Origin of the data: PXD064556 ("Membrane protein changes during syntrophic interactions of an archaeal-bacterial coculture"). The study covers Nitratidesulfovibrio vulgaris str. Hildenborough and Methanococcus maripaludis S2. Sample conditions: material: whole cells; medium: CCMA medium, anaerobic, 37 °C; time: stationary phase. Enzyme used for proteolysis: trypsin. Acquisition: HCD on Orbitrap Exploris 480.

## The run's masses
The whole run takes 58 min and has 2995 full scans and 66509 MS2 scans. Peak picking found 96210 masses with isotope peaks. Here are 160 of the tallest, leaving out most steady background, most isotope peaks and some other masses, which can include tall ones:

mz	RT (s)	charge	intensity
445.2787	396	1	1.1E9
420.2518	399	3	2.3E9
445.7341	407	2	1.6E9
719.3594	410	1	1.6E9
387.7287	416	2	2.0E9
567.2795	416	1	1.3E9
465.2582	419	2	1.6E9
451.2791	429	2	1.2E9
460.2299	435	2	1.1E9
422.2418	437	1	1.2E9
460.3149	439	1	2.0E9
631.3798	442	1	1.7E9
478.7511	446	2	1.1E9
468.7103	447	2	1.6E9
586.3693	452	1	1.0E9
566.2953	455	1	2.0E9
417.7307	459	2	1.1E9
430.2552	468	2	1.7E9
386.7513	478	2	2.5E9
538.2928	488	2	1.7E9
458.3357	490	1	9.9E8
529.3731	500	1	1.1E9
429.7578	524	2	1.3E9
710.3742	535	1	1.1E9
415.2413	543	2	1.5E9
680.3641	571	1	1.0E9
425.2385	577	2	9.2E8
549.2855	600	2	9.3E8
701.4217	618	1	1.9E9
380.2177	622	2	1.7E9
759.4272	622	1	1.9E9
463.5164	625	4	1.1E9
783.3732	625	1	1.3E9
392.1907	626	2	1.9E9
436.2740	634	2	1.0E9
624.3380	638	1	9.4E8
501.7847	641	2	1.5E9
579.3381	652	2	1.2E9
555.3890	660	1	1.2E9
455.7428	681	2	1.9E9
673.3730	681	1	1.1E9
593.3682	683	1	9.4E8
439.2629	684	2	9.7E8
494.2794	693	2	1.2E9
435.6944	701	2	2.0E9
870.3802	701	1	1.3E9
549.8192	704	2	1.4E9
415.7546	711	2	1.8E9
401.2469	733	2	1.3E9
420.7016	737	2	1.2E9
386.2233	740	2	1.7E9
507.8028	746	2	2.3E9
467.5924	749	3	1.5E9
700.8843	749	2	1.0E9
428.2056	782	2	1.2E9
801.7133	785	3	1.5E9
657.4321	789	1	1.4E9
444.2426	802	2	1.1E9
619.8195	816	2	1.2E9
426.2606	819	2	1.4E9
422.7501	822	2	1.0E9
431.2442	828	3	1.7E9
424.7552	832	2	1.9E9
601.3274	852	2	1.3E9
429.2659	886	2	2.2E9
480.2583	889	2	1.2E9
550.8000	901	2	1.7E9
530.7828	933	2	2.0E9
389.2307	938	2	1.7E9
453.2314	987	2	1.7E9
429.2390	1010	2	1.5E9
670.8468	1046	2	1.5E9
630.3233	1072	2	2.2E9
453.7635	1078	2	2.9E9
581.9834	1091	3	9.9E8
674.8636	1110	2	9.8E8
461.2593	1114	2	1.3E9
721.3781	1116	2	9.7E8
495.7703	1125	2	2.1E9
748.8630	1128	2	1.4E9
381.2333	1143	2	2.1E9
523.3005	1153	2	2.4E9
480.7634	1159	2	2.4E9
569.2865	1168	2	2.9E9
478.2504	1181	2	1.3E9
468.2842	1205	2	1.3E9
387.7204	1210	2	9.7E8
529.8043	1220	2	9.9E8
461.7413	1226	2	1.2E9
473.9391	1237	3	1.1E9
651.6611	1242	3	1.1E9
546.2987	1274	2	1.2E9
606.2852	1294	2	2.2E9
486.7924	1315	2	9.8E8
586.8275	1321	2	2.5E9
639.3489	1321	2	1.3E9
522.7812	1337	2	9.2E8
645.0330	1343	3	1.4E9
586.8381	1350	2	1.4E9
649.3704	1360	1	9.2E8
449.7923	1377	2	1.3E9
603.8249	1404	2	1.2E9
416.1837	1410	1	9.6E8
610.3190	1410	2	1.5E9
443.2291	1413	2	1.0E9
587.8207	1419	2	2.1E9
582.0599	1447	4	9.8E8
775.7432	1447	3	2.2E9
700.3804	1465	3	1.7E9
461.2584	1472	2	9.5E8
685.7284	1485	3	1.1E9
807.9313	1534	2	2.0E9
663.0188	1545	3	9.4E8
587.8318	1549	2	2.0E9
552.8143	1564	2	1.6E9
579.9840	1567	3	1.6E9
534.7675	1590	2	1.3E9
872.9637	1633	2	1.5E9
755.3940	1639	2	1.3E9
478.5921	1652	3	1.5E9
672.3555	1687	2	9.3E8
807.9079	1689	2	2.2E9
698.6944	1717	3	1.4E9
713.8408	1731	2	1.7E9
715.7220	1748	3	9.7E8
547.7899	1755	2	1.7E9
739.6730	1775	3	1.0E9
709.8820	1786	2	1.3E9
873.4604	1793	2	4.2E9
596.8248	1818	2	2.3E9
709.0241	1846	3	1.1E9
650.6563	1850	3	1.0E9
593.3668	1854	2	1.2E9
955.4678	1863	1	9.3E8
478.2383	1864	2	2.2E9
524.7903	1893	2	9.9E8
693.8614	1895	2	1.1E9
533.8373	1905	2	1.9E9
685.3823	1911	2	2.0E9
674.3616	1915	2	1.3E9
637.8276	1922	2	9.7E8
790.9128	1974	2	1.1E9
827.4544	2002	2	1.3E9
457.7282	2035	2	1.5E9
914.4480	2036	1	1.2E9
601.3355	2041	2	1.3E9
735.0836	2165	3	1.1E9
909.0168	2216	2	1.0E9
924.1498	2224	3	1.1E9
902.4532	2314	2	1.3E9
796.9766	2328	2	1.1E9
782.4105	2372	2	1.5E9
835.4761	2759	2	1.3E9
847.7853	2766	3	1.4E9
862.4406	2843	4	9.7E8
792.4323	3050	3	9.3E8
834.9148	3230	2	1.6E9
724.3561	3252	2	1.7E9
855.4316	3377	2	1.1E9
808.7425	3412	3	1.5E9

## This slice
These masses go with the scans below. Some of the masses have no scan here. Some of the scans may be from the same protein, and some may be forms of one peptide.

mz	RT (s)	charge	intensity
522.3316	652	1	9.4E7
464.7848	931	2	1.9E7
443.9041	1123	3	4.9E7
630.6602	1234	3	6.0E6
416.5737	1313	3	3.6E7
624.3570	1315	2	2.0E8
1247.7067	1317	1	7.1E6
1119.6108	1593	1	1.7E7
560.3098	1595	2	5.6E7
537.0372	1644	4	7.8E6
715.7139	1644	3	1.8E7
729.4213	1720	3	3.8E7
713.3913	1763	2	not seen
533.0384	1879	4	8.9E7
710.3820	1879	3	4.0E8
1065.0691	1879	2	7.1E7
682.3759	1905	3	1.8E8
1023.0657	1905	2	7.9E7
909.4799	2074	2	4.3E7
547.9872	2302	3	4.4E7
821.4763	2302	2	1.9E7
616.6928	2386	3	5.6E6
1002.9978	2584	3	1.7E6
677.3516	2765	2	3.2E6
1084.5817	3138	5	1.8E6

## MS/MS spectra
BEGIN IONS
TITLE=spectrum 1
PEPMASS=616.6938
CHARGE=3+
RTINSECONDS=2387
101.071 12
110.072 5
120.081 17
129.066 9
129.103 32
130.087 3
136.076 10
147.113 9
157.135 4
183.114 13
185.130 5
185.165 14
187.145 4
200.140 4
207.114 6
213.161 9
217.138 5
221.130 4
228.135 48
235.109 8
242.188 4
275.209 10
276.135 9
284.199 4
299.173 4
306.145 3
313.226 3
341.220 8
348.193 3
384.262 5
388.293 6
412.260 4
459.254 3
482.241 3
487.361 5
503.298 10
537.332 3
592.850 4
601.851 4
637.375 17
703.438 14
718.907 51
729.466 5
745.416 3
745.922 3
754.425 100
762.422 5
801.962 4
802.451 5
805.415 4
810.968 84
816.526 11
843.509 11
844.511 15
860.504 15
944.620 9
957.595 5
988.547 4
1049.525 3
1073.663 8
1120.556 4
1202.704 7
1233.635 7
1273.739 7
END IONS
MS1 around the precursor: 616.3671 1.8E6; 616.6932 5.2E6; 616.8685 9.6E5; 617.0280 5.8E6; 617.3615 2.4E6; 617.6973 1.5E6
Potential peptides:
- GAVLAYAEEKISEVLKK (99%)
Peak identities:
y1	147.113
y2	275.209
y3	388.293
y4	487.361
y6	703.438
y7	816.526
y8	944.620
y9	1073.663
y9++	537.332
y10	1202.704
y10++	601.851
y11	1273.739
y11++	637.375
y12++	718.907
y13++	754.425
y14++	810.968
y15++	860.504
b2	129.066
b3	228.135
b4	341.220
b5	412.260
y1-H2O	129.103
y1-NH3	130.087
y10-H2O++	592.850
y13-H2O++	745.416
y14-H2O++	801.962
y14-NH3++	802.451
a2	101.071
a3	200.140
a4	313.226
a5	384.262
LA-CO internal	157.135
LA internal	185.130
VL-CO internal	185.165
AY-CO internal	207.114
VL internal	213.161
AY internal	235.109
KI internal	242.188
AVL internal	284.199
AYA internal	306.145
LAY internal	348.193
immonium Y	136.076
y13-H2O++ M+1	745.922

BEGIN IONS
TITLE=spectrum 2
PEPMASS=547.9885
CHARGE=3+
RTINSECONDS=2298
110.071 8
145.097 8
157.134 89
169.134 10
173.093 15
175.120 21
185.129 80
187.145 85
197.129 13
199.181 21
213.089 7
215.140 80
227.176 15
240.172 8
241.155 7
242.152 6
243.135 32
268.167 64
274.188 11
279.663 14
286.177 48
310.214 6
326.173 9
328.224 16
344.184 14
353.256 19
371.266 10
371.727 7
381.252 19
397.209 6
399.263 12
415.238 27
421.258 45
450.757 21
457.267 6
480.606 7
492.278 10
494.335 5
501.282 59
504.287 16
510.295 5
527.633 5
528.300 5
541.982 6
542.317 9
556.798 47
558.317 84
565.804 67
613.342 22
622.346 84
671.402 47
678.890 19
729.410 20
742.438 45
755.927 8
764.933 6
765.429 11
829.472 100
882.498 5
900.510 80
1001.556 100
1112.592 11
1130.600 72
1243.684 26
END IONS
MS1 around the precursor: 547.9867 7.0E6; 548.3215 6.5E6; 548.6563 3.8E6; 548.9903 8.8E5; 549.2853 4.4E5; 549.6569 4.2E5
Potential peptides:
- LATLLETASALHFVR (99%)
Peak identities:
y1	175.120
y2	274.188
y3	421.258
y4	558.317
y4++	279.663
y5	671.402
y6++	371.727
y7	829.472
y7++	415.238
y8++	450.757
y9	1001.556
y9++	501.282
y10	1130.600
y10++	565.804
y11	1243.684
y11++	622.346
y12++	678.890
y13++	729.410
y14++	764.933
b2	185.129
b3	286.177
b4	399.263
b7	742.438
b9	900.510
y9-H2O++	492.278
y10-H2O	1112.592
y10-H2O++	556.798
y11-H2O++	613.342
y14-H2O++	755.927
b3-H2O	268.167
b4-H2O	381.252
b5-H2O	494.335
b9-H2O	882.498
a2	157.134
a4	371.266
p-H2O+++	541.982
AT-CO internal	145.097
AT internal	173.093
TL-CO internal	187.145
TL-H2O internal	197.129
LL-CO internal	199.181
TL internal	215.140
LL internal	227.176
LE internal	243.135
TLL-H2O internal	310.214
LET-H2O internal	326.173
TLL internal	328.224
LET internal	344.184
TLLE internal	457.267
immonium H	110.071
p-H2O+++ M+1	542.317
y14++ M+1	765.429

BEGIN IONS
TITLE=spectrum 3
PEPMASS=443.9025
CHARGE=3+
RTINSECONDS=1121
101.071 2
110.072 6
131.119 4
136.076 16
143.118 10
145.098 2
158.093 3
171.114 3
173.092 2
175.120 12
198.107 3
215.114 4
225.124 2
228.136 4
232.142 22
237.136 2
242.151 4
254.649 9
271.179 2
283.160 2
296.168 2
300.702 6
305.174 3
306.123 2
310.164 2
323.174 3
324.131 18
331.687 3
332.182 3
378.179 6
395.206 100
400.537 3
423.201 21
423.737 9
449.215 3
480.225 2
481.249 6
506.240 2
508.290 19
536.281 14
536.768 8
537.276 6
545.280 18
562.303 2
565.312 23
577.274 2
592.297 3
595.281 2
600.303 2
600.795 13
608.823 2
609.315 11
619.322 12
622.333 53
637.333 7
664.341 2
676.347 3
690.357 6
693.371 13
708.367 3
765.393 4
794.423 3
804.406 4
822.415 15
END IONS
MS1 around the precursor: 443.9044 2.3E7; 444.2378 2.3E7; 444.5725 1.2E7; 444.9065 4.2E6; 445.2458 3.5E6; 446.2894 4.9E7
Potential peptides:
- GEHVLTAGGLYGR (99%)
Peak identities:
y1	175.120
y2	232.142
y3	395.206
y3++	198.107
y4	508.290
y4++	254.649
y5	565.312
y5++	283.160
y6	622.333
y7	693.371
y8	794.423
b3	324.131
b4	423.201
b5	536.281
b6	637.333
b7	708.367
b8	765.393
b9	822.415
y1-NH3	158.093
y2-NH3	215.114
y3-NH3	378.179
y7-NH3	676.347
b3-H2O	306.123
b6-H2O	619.322
b6-H2O++	310.164
b7-H2O	690.357
b9-H2O	804.406
GL-CO internal	143.118
TA-CO internal	145.098
GL internal	171.114
TA internal	173.092
GGL internal	228.136
HV internal	237.136
immonium H	110.072
immonium Y	136.076

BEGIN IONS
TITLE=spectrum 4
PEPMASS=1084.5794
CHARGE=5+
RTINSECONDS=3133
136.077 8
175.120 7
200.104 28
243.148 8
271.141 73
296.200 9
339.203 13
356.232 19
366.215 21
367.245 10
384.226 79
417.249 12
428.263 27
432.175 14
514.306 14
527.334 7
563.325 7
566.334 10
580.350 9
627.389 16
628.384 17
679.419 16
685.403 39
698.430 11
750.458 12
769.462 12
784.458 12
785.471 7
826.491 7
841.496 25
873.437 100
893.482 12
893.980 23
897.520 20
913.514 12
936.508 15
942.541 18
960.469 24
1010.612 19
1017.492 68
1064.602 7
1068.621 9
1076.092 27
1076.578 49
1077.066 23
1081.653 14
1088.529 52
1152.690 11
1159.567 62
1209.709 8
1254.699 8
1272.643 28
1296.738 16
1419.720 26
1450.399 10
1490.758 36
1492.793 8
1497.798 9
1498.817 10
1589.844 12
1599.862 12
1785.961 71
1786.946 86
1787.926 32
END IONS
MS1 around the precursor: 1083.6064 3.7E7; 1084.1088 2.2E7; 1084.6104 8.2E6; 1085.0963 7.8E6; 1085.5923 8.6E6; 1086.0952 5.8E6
Potential peptides: unassigned

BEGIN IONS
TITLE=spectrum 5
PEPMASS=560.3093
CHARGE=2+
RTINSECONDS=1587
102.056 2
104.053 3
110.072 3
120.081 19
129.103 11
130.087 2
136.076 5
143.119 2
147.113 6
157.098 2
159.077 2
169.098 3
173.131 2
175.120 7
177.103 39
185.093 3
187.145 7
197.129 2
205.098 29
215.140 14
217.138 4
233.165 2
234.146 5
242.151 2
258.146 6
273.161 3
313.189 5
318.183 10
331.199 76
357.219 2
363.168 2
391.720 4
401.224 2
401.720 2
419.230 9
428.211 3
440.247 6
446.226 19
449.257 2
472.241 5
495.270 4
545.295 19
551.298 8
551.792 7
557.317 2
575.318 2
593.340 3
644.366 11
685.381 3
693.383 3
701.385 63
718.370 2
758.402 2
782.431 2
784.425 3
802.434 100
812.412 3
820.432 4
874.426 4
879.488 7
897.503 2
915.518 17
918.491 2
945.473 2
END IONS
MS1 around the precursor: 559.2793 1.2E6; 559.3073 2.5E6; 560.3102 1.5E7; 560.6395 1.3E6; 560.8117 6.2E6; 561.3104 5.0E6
Potential peptides:
- GFITGVVDPSK (99%)
Peak identities:
y1	147.113
y2	234.146
y3	331.199
y4	446.226
y5	545.295
y6	644.366
y7	701.385
y8	802.434
y8++	401.720
y9	915.518
b2	205.098
b3	318.183
b4	419.230
b6	575.318
y1-H2O	129.103
y1-NH3	130.087
y3-H2O	313.189
y4-H2O	428.211
y8-H2O	784.425
y9-H2O	897.503
y9-H2O++	449.257
b4-H2O	401.224
a2	177.103
p-H2O++	551.298
p-NH3++	551.792
GV internal	157.098
TG internal	159.077
PS internal	185.093
IT-CO internal	187.145
IT-H2O internal	197.129
IT internal	215.140
TGV internal	258.146
immonium F	120.081

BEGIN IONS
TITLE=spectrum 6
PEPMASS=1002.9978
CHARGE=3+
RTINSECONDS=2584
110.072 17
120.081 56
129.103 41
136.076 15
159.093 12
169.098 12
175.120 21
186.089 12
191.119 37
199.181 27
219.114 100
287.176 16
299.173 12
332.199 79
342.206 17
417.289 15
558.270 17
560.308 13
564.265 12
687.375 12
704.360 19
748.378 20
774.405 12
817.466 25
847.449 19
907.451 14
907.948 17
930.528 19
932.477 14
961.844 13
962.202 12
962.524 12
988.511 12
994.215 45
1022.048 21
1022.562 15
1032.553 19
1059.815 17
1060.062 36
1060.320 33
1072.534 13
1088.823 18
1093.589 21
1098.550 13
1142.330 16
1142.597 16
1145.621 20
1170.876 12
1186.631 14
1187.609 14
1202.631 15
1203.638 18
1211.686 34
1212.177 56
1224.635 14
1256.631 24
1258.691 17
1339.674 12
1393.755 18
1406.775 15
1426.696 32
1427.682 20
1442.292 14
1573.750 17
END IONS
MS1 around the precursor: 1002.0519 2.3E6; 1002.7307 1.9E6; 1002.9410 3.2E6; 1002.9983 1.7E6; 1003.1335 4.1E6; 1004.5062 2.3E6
Potential peptides: no reliable match
Some peaks fit a peptide that may have been co-isolated: TGTTAFSDMYLIEDATLR/2 at m/z 1002.99, with y1 175.120, y6 704.360, y8 930.528, y9 1093.589, y10 1224.635, y12 1426.696, y13 1573.750

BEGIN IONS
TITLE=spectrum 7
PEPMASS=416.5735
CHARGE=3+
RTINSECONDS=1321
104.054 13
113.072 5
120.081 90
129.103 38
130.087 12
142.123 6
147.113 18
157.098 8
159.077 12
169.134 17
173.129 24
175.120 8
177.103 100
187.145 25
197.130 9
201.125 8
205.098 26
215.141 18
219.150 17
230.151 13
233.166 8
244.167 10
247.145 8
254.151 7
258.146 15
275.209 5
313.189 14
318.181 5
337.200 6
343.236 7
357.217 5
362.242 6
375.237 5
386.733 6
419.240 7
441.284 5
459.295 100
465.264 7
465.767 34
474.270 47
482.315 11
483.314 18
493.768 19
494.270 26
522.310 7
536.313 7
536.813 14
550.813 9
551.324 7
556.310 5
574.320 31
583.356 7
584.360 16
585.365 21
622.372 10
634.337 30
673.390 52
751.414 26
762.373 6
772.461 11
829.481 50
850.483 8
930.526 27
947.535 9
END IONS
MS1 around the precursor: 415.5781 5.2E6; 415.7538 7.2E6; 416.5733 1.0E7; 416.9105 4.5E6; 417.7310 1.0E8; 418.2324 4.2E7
Compared with scan 5, the neutral mass is about 128.09 Da heavier. Shared peaks include scan 5's b2, b3 and y1. Moved by the same mass: scan 5's y2 to 362.242 (y3 here), y3 to 459.295 (y4 here), y4 to 574.320 (y5 here), y5 to 673.390 (y6 here), y6 to 772.461 (y7 here).
Potential peptides:
- GFITGVVDPSKK (99%)
Peak identities:
y1	147.113
y2	275.209
y3	362.242
y4	459.295
y4++	230.151
y5	574.320
y6	673.390
y6++	337.200
y7	772.461
y7++	386.733
y8	829.481
y9	930.526
y9++	465.767
y10++	522.310
b2	205.098
b3	318.181
y1-H2O	129.103
y1-NH3	130.087
y4-H2O	441.284
y5-H2O	556.310
a2	177.103
GV internal	157.098
TG internal	159.077
IT-CO internal	187.145
IT-H2O internal	197.130
IT internal	215.141
TGV internal	258.146
PSK internal	313.189
TGVV internal	357.217
immonium F	120.081

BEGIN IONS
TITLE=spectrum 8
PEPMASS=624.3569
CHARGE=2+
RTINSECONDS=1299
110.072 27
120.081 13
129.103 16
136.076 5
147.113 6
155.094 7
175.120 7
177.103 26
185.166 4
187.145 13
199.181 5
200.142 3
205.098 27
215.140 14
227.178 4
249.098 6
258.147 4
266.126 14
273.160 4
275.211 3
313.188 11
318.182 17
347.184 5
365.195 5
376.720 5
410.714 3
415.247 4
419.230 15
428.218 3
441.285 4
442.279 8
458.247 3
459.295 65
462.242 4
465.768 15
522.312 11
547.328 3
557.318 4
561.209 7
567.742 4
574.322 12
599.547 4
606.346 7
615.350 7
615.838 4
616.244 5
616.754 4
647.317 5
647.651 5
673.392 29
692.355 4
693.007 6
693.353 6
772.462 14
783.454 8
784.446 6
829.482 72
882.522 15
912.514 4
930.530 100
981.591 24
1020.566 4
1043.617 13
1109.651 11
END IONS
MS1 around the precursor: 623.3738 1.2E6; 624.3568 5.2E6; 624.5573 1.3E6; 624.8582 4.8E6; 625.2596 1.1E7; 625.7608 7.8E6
The same neutral mass as scan 7, at another charge and at about the same time. Recurring here: that scan's y4, y5, y6, y7, y8, y9, y9++ and y10++.
Potential peptides:
- GFITGVVDPSKK (99%)
Peak identities:
y1	147.113
y2	275.211
y4	459.295
y5	574.322
y6	673.392
y7	772.462
y8	829.482
y8++	415.247
y9	930.530
y9++	465.768
y10	1043.617
y10++	522.312
b2	205.098
b3	318.182
b4	419.230
y1-H2O	129.103
y4-H2O	441.285
y9-H2O	912.514
b5-H2O	458.247
a2	177.103
p-H2O++	615.350
p-NH3++	615.838
IT-CO internal	187.145
IT internal	215.140
TGV internal	258.147
PSK internal	313.188
DPSK internal	428.218
immonium F	120.081

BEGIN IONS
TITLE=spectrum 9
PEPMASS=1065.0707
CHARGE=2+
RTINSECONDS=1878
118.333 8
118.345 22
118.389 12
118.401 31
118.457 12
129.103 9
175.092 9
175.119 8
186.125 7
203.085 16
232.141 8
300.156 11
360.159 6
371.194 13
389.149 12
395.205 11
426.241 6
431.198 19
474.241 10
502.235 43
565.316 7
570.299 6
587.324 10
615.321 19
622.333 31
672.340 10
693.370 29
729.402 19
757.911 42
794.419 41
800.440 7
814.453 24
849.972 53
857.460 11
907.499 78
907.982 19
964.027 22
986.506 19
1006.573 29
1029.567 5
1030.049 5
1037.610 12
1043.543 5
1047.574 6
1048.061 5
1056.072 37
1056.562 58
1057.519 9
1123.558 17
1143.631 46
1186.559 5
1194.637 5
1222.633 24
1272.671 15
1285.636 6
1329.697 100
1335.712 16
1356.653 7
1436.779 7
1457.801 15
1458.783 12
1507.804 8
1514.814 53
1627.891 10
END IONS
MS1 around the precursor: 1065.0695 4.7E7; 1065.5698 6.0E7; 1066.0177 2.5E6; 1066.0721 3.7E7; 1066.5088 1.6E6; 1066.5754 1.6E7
Compared with scan 3, this peptide measures about 799.44 Da heavier. The peaks in common include scan 3's y1, y2, y3, y5, y6, y7 and y8. Shifted by that mass: that scan's b3 to 1123.558 (b11 here), b4 to 1222.633 (b12 here), b5 to 1335.712 (b13 here), b7 to 1507.804 (b15 here).
Potential peptides:
- AMLDALGKGEHVLTAGGLYGR (99%)
Peak identities:
y1	175.119
y2	232.141
y3	395.205
y5	565.316
y6	622.333
y7	693.370
y8	794.419
y9	907.499
y10	1006.573
y11	1143.631
y12	1272.671
y13	1329.697
y14	1457.801
y14++	729.402
y15	1514.814
y15++	757.911
y16	1627.891
y16++	814.453
y17++	849.972
y19++	964.027
b2	203.085
b4	431.198
b5	502.235
b6	615.321
b7	672.340
b8	800.440
b9	857.460
b10	986.506
b11	1123.558
b12	1222.633
b13	1335.712
b15	1507.804
a2	175.092
a5	474.241
a6	587.324
a12	1194.637
p-H2O++	1056.072
p-NH3++	1056.562
GK internal	186.125
LDA internal	300.156
MLD internal	360.159

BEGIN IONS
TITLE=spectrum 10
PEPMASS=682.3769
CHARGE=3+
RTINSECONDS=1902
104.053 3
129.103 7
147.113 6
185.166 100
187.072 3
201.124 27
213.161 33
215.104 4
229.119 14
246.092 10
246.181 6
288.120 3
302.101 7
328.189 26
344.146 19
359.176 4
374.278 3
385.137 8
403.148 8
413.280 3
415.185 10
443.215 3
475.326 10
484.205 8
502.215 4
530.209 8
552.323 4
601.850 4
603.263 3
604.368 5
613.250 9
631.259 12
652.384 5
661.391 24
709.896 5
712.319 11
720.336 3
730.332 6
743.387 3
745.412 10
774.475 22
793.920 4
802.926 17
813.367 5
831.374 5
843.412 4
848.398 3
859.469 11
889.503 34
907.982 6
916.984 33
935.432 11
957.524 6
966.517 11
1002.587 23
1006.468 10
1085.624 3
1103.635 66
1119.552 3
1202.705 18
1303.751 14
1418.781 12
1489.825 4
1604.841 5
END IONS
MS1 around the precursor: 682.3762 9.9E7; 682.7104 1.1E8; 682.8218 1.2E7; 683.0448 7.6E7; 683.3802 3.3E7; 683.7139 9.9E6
Potential peptides:
- IVDIDADTVTLDLGETKVK (99%)
Peak identities:
y1	147.113
y2	246.181
y3	374.278
y4	475.326
y5	604.368
y6	661.391
y7	774.475
y8	889.503
y9	1002.587
y10	1103.635
y10++	552.323
y11	1202.705
y11++	601.850
y12	1303.751
y12++	652.384
y13	1418.781
y13++	709.896
y14	1489.825
y14++	745.412
y15	1604.841
y15++	802.926
y16++	859.469
y17++	916.984
y18++	966.517
b2	213.161
b3	328.189
b8	843.412
y1-H2O	129.103
y10-H2O	1085.624
y15-H2O++	793.920
y17-H2O++	907.982
a2	185.166
DA internal	187.072
TV internal	201.124
VD internal	215.104
DI internal	229.119
ADT internal	288.120
DAD internal	302.101
DID internal	344.146
DADT internal	403.148
DIDA internal	415.185
VDID internal	443.215
Probably mixed in: MNIASQIEDMGR/2 at m/z 682.82, with b2 246.092, b3 359.176, y6 720.336, y7 848.398, y8 935.432, y9 1006.468, y10 1119.552

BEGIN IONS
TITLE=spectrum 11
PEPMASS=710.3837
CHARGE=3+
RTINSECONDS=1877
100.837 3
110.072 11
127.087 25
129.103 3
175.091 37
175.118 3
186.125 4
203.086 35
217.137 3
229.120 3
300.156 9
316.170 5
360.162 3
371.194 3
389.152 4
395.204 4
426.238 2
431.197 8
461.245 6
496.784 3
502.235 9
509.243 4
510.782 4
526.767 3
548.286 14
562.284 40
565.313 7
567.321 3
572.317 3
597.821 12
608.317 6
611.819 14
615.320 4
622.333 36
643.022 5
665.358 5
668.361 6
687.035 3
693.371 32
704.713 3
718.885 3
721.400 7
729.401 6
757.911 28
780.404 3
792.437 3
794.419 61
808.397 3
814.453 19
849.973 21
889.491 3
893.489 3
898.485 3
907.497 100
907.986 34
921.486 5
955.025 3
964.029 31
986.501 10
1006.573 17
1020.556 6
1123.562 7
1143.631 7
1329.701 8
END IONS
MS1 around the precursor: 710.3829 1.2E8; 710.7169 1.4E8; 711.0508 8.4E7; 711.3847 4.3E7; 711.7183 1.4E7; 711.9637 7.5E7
The same neutral mass as scan 9, in a different charge state and at about the same time. Recurring here: scan 9's y10, y11, y13, y14++, y15++, y16++, y17++ and y19++.
Potential peptides:
- AMLDALGKGEHVLTAGGLYGR (99%)
Peak identities:
y1	175.118
y3	395.204
y5	565.313
y6	622.333
y7	693.371
y8	794.419
y9	907.497
y10	1006.573
y11	1143.631
y11++	572.317
y13	1329.701
y13++	665.358
y14++	729.401
y15++	757.911
y16++	814.453
y17++	849.973
y19++	964.029
y19+++	643.022
b2	203.086
b3	316.170
b4	431.197
b5	502.235
b6	615.320
b10	986.501
b11	1123.562
b11++	562.284
b12++	611.819
b13++	668.361
b14++	718.885
y5-NH3	548.286
y9-H2O	889.491
y18-H2O++	898.485
y19-H2O++	955.025
a2	175.091
GK internal	186.125
LD internal	229.120
LDA internal	300.156
MLD internal	360.162
immonium H	110.072

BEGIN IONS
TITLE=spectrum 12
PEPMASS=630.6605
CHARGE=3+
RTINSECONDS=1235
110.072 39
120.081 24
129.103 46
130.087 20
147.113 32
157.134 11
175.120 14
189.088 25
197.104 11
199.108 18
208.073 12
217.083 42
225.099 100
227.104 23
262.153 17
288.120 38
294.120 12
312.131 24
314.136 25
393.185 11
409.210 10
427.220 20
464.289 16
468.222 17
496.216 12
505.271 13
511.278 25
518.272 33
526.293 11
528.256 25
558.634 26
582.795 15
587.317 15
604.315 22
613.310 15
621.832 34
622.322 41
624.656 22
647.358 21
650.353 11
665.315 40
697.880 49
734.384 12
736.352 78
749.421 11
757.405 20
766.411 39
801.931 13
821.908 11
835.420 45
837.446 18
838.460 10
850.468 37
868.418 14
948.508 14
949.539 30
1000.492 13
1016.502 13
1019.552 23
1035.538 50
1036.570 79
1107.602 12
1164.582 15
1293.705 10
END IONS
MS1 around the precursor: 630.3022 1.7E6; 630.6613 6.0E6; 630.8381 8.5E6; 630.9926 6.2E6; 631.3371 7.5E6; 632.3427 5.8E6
Potential peptides:
- SEAAHTSVSFLRPMAGTK (99%)
Peak identities:
y1	147.113
y6	604.315
y10	1107.602
y12	1293.705
y12++	647.358
y13++	697.880
y14++	766.411
y15++	801.931
y16++	837.446
y16+++	558.634
b2	217.083
b3	288.120
b5	496.216
b16++	821.908
y1-H2O	129.103
y1-NH3	130.087
y14-H2O++	757.405
a2	189.088
a5	468.222
p-H2O+++	624.656
immonium H	110.072
immonium F	120.081
Probably mixed in: SHSVTVADAFVK/2 at m/z 630.84, with b2 225.099, b3 312.131, y4 464.289, y6 650.353, y7 749.421, y8 850.468, b9 868.418, y9 949.539, y10 1036.570

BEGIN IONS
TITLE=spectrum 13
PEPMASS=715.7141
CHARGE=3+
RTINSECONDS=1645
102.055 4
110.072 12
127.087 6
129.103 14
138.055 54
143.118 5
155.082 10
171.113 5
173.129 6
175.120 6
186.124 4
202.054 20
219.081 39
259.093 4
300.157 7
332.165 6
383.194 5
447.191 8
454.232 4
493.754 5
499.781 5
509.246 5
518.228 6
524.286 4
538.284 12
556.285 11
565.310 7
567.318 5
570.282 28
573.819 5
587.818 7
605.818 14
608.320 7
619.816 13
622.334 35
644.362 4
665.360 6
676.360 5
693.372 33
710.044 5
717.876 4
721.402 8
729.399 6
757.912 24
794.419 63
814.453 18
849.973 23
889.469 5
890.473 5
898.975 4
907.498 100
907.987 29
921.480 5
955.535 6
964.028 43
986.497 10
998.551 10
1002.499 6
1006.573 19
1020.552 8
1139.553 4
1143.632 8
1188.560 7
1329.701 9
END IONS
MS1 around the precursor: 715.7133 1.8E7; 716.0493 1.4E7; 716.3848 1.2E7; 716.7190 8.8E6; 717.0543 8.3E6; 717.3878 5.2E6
Compared with scan 11, this peptide measures about 15.99 Da heavier. Recurring here: that scan's y10, y11, y13, y14++, y15++, y16++, y17++ and y19++. Moved by the same mass: that scan's b2 to 219.081, b3 to 332.165, b4 to 447.191, b5 to 518.228, b10 to 1002.499.
Potential peptides:
- AM[Oxidation]LDALGKGEHVLTAGGLYGR (99%)
Peak identities:
y1	175.120
y5	565.310
y6	622.334
y7	693.372
y8	794.419
y9	907.498
y10	1006.573
y11	1143.632
y13	1329.701
y14++	729.399
y15++	757.912
y16++	814.453
y17++	849.973
y19++	964.028
b2	219.081
b3	332.165
b4	447.191
b5	518.228
b10	1002.499
b11	1139.553
b11++	570.282
b12++	619.816
b13++	676.360
y9-NH3	890.473
y18-NH3++	898.975
b2-CH4SO	155.082
b4-CH4SO	383.194
b5-CH4SO	454.232
b6-CH4SO	567.318
b14-H2O++	717.876
LG-CO internal	143.118
LG internal	171.113
GK internal	186.124
LDA internal	300.157
immonium E	102.055
immonium H	110.072

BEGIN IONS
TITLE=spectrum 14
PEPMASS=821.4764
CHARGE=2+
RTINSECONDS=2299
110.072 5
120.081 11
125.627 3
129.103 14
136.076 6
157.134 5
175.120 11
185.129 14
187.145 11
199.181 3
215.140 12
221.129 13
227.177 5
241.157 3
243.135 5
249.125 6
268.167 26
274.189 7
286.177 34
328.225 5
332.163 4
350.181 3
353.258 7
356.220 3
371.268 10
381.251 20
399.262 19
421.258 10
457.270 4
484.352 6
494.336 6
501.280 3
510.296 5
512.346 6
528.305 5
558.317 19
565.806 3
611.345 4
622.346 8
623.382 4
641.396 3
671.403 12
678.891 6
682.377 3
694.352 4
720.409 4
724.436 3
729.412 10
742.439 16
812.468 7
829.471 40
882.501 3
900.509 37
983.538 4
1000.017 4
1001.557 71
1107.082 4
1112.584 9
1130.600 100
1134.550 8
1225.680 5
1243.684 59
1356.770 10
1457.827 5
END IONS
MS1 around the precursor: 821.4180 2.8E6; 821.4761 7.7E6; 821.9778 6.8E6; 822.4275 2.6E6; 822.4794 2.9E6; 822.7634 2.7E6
The same neutral mass as scan 2, in a different charge state and at about the same time. Recurring here: that scan's y9, y9++, y10, y10++, y11, y11++, y12++ and y13++.
Potential peptides:
- LATLLETASALHFVR (99%)
Peak identities:
y1	175.120
y2	274.189
y3	421.258
y4	558.317
y5	671.403
y7	829.471
y9	1001.557
y9++	501.280
y10	1130.600
y10++	565.806
y11	1243.684
y11++	622.346
y12	1356.770
y12++	678.891
y13	1457.827
y13++	729.412
b2	185.129
b3	286.177
b4	399.262
b5	512.346
b6	641.396
b7	742.439
b9	900.509
b12++	611.345
y9-H2O	983.538
y10-H2O	1112.584
y11-H2O	1225.680
y13-H2O++	720.409
b3-H2O	268.167
b4-H2O	381.251
b5-H2O	494.336
b6-H2O	623.382
b9-H2O	882.501
a2	157.134
a4	371.268
a5	484.352
p-H2O++	812.468
TL-CO internal	187.145
LL-CO internal	199.181
TL internal	215.140
LL internal	227.177
LE internal	243.135
TLL internal	328.225
LLE internal	356.220
TLLE internal	457.270
immonium H	110.072
immonium F	120.081

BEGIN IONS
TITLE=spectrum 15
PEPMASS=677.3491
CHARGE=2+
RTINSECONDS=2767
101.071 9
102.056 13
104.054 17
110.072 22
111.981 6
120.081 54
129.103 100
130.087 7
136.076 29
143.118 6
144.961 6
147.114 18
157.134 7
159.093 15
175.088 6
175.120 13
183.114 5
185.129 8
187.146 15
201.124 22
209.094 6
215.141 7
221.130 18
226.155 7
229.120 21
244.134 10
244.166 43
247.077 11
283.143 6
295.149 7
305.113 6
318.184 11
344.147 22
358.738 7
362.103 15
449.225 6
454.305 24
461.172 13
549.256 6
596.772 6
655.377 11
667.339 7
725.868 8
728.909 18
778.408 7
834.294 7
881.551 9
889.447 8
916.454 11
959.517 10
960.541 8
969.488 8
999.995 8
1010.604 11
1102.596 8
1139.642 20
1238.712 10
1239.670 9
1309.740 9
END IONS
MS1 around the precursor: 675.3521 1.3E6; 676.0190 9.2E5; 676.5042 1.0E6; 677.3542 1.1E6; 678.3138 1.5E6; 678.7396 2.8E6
Potential peptides: no confident match

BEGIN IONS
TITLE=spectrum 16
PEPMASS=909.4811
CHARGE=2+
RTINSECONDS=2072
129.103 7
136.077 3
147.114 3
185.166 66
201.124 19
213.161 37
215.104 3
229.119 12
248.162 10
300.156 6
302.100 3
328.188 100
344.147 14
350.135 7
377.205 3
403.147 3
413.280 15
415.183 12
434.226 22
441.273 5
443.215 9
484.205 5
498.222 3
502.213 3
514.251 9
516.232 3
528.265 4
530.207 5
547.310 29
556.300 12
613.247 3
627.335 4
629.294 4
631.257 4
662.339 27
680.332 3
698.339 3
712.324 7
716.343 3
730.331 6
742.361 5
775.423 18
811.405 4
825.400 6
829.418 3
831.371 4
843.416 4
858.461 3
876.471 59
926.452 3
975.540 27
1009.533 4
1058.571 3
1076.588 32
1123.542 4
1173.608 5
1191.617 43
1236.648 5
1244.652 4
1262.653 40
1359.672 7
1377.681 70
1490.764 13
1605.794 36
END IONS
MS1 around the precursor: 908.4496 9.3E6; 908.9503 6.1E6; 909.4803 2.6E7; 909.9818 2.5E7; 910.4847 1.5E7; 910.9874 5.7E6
Compared with scan 10, the neutral mass is about 227.16 Da lighter. Shared peaks include that scan's b2, b3, b8 and y1. Shifted by that mass: that scan's y4 to 248.162 (y2 here), y5 to 377.205 (y3 here), y6 to 434.226 (y4 here), y7 to 547.310 (y5 here), y8 to 662.339 (y6 here).
Potential peptides:
- IVDIDADTVTLDLGETK (99%)
Peak identities:
y1	147.114
y2	248.162
y3	377.205
y4	434.226
y5	547.310
y6	662.339
y7	775.423
y8	876.471
y9	975.540
y10	1076.588
y11	1191.617
y12	1262.653
y13	1377.681
y14	1490.764
y15	1605.794
b2	213.161
b3	328.188
b4	441.273
b5	556.300
b6	627.335
b7	742.361
b8	843.416
y1-H2O	129.103
y8-H2O	858.461
y10-H2O	1058.571
y11-H2O	1173.608
y12-H2O	1244.652
y13-H2O	1359.672
y13-H2O++	680.332
b8-H2O	825.400
a2	185.166
a4	413.280
TV internal	201.124
VD internal	215.104
DI internal	229.119
IDA internal	300.156
DAD internal	302.100
DID internal	344.147
DADT internal	403.147
DIDA internal	415.183
VDID internal	443.215

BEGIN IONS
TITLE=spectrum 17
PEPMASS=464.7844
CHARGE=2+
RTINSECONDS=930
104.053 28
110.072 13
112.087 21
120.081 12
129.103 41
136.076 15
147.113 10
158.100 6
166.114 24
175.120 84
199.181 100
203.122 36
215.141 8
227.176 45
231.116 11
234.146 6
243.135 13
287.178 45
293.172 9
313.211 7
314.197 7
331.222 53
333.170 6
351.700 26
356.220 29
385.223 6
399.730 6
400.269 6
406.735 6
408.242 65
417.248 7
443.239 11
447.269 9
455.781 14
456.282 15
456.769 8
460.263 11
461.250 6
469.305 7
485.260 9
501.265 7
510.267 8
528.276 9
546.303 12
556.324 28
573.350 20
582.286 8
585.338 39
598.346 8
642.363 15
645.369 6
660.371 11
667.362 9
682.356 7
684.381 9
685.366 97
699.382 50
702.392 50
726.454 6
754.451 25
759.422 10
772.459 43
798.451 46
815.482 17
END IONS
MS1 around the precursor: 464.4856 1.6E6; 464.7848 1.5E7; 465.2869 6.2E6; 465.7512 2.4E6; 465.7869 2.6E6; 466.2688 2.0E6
Potential peptides:
- LLELERR (50%)
- LIEIERR (50%)
Leucine and isoleucine cannot be told apart here.
Peak identities (top candidate):
y1	175.120
y2	331.222
y3	460.263
y4	573.350
y4++	287.178
y5	702.392
y5++	351.700
y6	815.482
y6++	408.242
b2	227.176
b3	356.220
b4	469.305
b5	598.346
b6	754.451
y2-H2O	313.211
y2-NH3	314.197
y3-NH3	443.239
y4-NH3	556.324
y5-H2O	684.381
y5-NH3	685.366
y6-NH3	798.451
y6-NH3++	399.730
a2	199.181
a6	726.454
p-H2O++	455.781
LE-CO internal	215.141
LE internal	243.135
LELE internal	485.260
ELER internal	528.276
immonium R-NH3	112.087
p-H2O++ M+1	456.282

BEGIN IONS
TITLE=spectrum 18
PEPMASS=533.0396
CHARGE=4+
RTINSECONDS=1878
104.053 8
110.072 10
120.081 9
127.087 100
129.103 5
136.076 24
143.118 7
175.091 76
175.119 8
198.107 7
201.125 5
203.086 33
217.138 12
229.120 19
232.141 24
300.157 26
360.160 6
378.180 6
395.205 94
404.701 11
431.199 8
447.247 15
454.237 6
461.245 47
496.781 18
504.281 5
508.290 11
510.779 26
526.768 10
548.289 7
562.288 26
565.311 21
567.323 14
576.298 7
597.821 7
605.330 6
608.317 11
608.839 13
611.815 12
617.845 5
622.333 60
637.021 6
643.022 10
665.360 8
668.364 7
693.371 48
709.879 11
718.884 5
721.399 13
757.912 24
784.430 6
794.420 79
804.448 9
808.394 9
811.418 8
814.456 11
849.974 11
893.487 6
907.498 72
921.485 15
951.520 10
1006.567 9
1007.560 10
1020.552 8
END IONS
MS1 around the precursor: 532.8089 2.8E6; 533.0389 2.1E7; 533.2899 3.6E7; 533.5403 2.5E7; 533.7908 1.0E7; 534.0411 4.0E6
Same neutral mass as scan 11, at another charge and at about the same time. Recurring here: scan 11's y8, y9, y10, y13++, y15++, y16++, y17++ and y19+++.
Potential peptides:
- AMLDALGKGEHVLTAGGLYGR (99%)
Peak identities:
y1	175.119
y2	232.141
y3	395.205
y3++	198.107
y4	508.290
y5	565.311
y6	622.333
y7	693.371
y8	794.420
y9	907.498
y10	1006.567
y13++	665.360
y15++	757.912
y16++	814.456
y17++	849.974
y18+++	605.330
y19+++	643.022
b2	203.086
b4	431.199
b11++	562.288
b12++	611.815
b13++	668.364
b14++	718.884
b17++	811.418
y3-NH3	378.180
y5-NH3	548.289
y20-H2O++	1020.552
b14-H2O++	709.879
a2	175.091
LD-CO internal	201.125
LD internal	229.120
LDA internal	300.157
MLD internal	360.160
immonium M	104.053
immonium H	110.072
immonium Y	136.076

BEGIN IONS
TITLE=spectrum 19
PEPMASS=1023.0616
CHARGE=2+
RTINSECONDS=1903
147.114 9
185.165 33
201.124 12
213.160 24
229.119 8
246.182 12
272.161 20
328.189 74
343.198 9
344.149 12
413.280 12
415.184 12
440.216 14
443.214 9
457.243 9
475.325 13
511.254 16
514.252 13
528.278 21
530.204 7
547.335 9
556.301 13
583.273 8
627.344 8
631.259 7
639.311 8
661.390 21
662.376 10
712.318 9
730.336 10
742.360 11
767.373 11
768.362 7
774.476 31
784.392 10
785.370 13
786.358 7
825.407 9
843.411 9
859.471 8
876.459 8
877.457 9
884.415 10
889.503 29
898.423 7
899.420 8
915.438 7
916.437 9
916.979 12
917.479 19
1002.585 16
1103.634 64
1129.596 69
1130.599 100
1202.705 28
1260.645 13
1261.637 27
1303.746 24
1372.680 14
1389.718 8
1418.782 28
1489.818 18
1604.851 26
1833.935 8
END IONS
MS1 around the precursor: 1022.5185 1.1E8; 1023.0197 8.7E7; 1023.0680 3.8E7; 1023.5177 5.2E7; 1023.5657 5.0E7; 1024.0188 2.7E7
The same neutral mass as scan 10, at another charge and at about the same time. Recurring here: that scan's y10, y11, y12, y13, y14, y15, y16++ and y17++.
Potential peptides:
- IVDIDADTVTLDLGETKVK (99%)
Peak identities:
y1	147.114
y2	246.182
y4	475.325
y6	661.390
y7	774.476
y8	889.503
y9	1002.585
y10	1103.634
y11	1202.705
y12	1303.746
y13	1418.782
y14	1489.818
y15	1604.851
y16++	859.471
y17++	916.979
b2	213.160
b3	328.189
b5	556.301
b6	627.344
b7	742.360
b8	843.411
b8-H2O	825.407
a2	185.165
TV internal	201.124
DI internal	229.119
DID internal	344.149
DIDA internal	415.184
VDID internal	443.214
y17++ M+1	917.479
Probably mixed in: SALANAQQMPGVDVDAMVVK/2 at m/z 1022.52, with b3 272.161, b4 343.198, b5 457.243, b6 528.278, y8 876.459, b9 915.438, y11 1129.596, y12 1260.645

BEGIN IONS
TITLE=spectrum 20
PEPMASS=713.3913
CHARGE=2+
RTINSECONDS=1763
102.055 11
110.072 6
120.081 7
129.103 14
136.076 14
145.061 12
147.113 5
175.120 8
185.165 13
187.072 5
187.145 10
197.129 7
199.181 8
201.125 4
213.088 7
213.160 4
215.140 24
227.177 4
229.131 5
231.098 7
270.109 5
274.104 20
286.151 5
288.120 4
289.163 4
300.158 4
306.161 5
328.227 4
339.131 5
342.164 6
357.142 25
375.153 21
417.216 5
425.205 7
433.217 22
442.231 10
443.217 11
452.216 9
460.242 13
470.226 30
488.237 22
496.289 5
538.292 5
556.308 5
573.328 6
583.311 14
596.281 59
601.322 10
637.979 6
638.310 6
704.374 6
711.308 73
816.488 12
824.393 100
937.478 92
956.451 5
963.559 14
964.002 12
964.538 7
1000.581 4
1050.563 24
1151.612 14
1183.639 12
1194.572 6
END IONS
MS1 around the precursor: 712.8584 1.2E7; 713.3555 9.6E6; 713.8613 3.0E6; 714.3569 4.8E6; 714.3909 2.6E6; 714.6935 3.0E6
Potential peptides:
- EIGYFGIEELKK (90%)
Peak identities:
y1	147.113
y7	816.488
y8	963.559
y10	1183.639
b3	300.158
y1-H2O	129.103
a1	102.055
a2	215.140
immonium F	120.081
immonium Y	136.076
Probably mixed in: SGETLLLDYGSGGR/2 at m/z 712.86, with b2 145.061, y1 175.120, b3 274.104, y3 289.163, b4 375.153, y5 433.217, b5 488.237, y6 596.281, b6 601.322, y7 711.308, y8 824.393, y9 937.478, y10 1050.563, y11 1151.612

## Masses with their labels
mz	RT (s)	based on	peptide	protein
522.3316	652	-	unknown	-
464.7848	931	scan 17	LLELERR (I or L uncertain)	a variant or close relative of Hypothetical nucleotide binding protein (Q6M0I9)
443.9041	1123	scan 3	GEHVLTAGGLYGR	yajC
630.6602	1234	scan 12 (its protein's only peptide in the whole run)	SEAAHTSVSFLRPMAGTK	Cytochrome c oxidase subunit 1 (Q72B23) (rests on one peptide)
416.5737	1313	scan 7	GFITGVVDPSKK	yajC
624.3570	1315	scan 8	GFITGVVDPSKK	yajC
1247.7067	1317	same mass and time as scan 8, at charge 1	GFITGVVDPSKK	yajC
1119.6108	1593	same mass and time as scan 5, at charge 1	GFITGVVDPSK	yajC
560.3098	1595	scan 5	GFITGVVDPSK	yajC
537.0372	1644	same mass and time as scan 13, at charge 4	AM[Oxidation]LDALGKGEHVLTAGGLYGR	yajC
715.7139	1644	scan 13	AM[Oxidation]LDALGKGEHVLTAGGLYGR	yajC
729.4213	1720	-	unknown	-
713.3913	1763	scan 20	EIGYFGIEELKK	Hypothetical nucleotide binding protein (Q6M0I9)
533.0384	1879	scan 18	AMLDALGKGEHVLTAGGLYGR	yajC
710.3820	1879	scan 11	AMLDALGKGEHVLTAGGLYGR	yajC
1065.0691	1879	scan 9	AMLDALGKGEHVLTAGGLYGR	yajC
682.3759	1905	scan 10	IVDIDADTVTLDLGETKVK	yajC
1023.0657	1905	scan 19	IVDIDADTVTLDLGETKVK	yajC
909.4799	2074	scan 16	IVDIDADTVTLDLGETK	yajC
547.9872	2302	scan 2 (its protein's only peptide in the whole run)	LATLLETASALHFVR	Dinitrogenase iron-molybdenum cofactor biosynthesis domain-containing protein (Q72A90) (rests on one peptide)
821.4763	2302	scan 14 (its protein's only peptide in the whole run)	LATLLETASALHFVR	Dinitrogenase iron-molybdenum cofactor biosynthesis domain-containing protein (Q72A90) (rests on one peptide)
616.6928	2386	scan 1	GAVLAYAEEKISEVLKK	Hypothetical nucleotide binding protein (Q6M0I9)
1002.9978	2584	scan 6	unknown	-
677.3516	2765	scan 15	unknown	-
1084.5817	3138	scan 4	unknown	-

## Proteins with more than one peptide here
- Scans 1, 17 and 20: 3 peptides of Hypothetical nucleotide binding protein (MMP0281, Q6M0I9, Methanococcus maripaludis) or of its close relatives.
- Scans 3, 5, 7, 8, 9, 10, 11, 13, 16, 18 and 19: 6 peptides of Sec translocon accessory complex subunit YajC (yajC, Q72B19, Nitratidesulfovibrio vulgaris). These scans cover residues 55-94 and 98-109 of its 121 residues.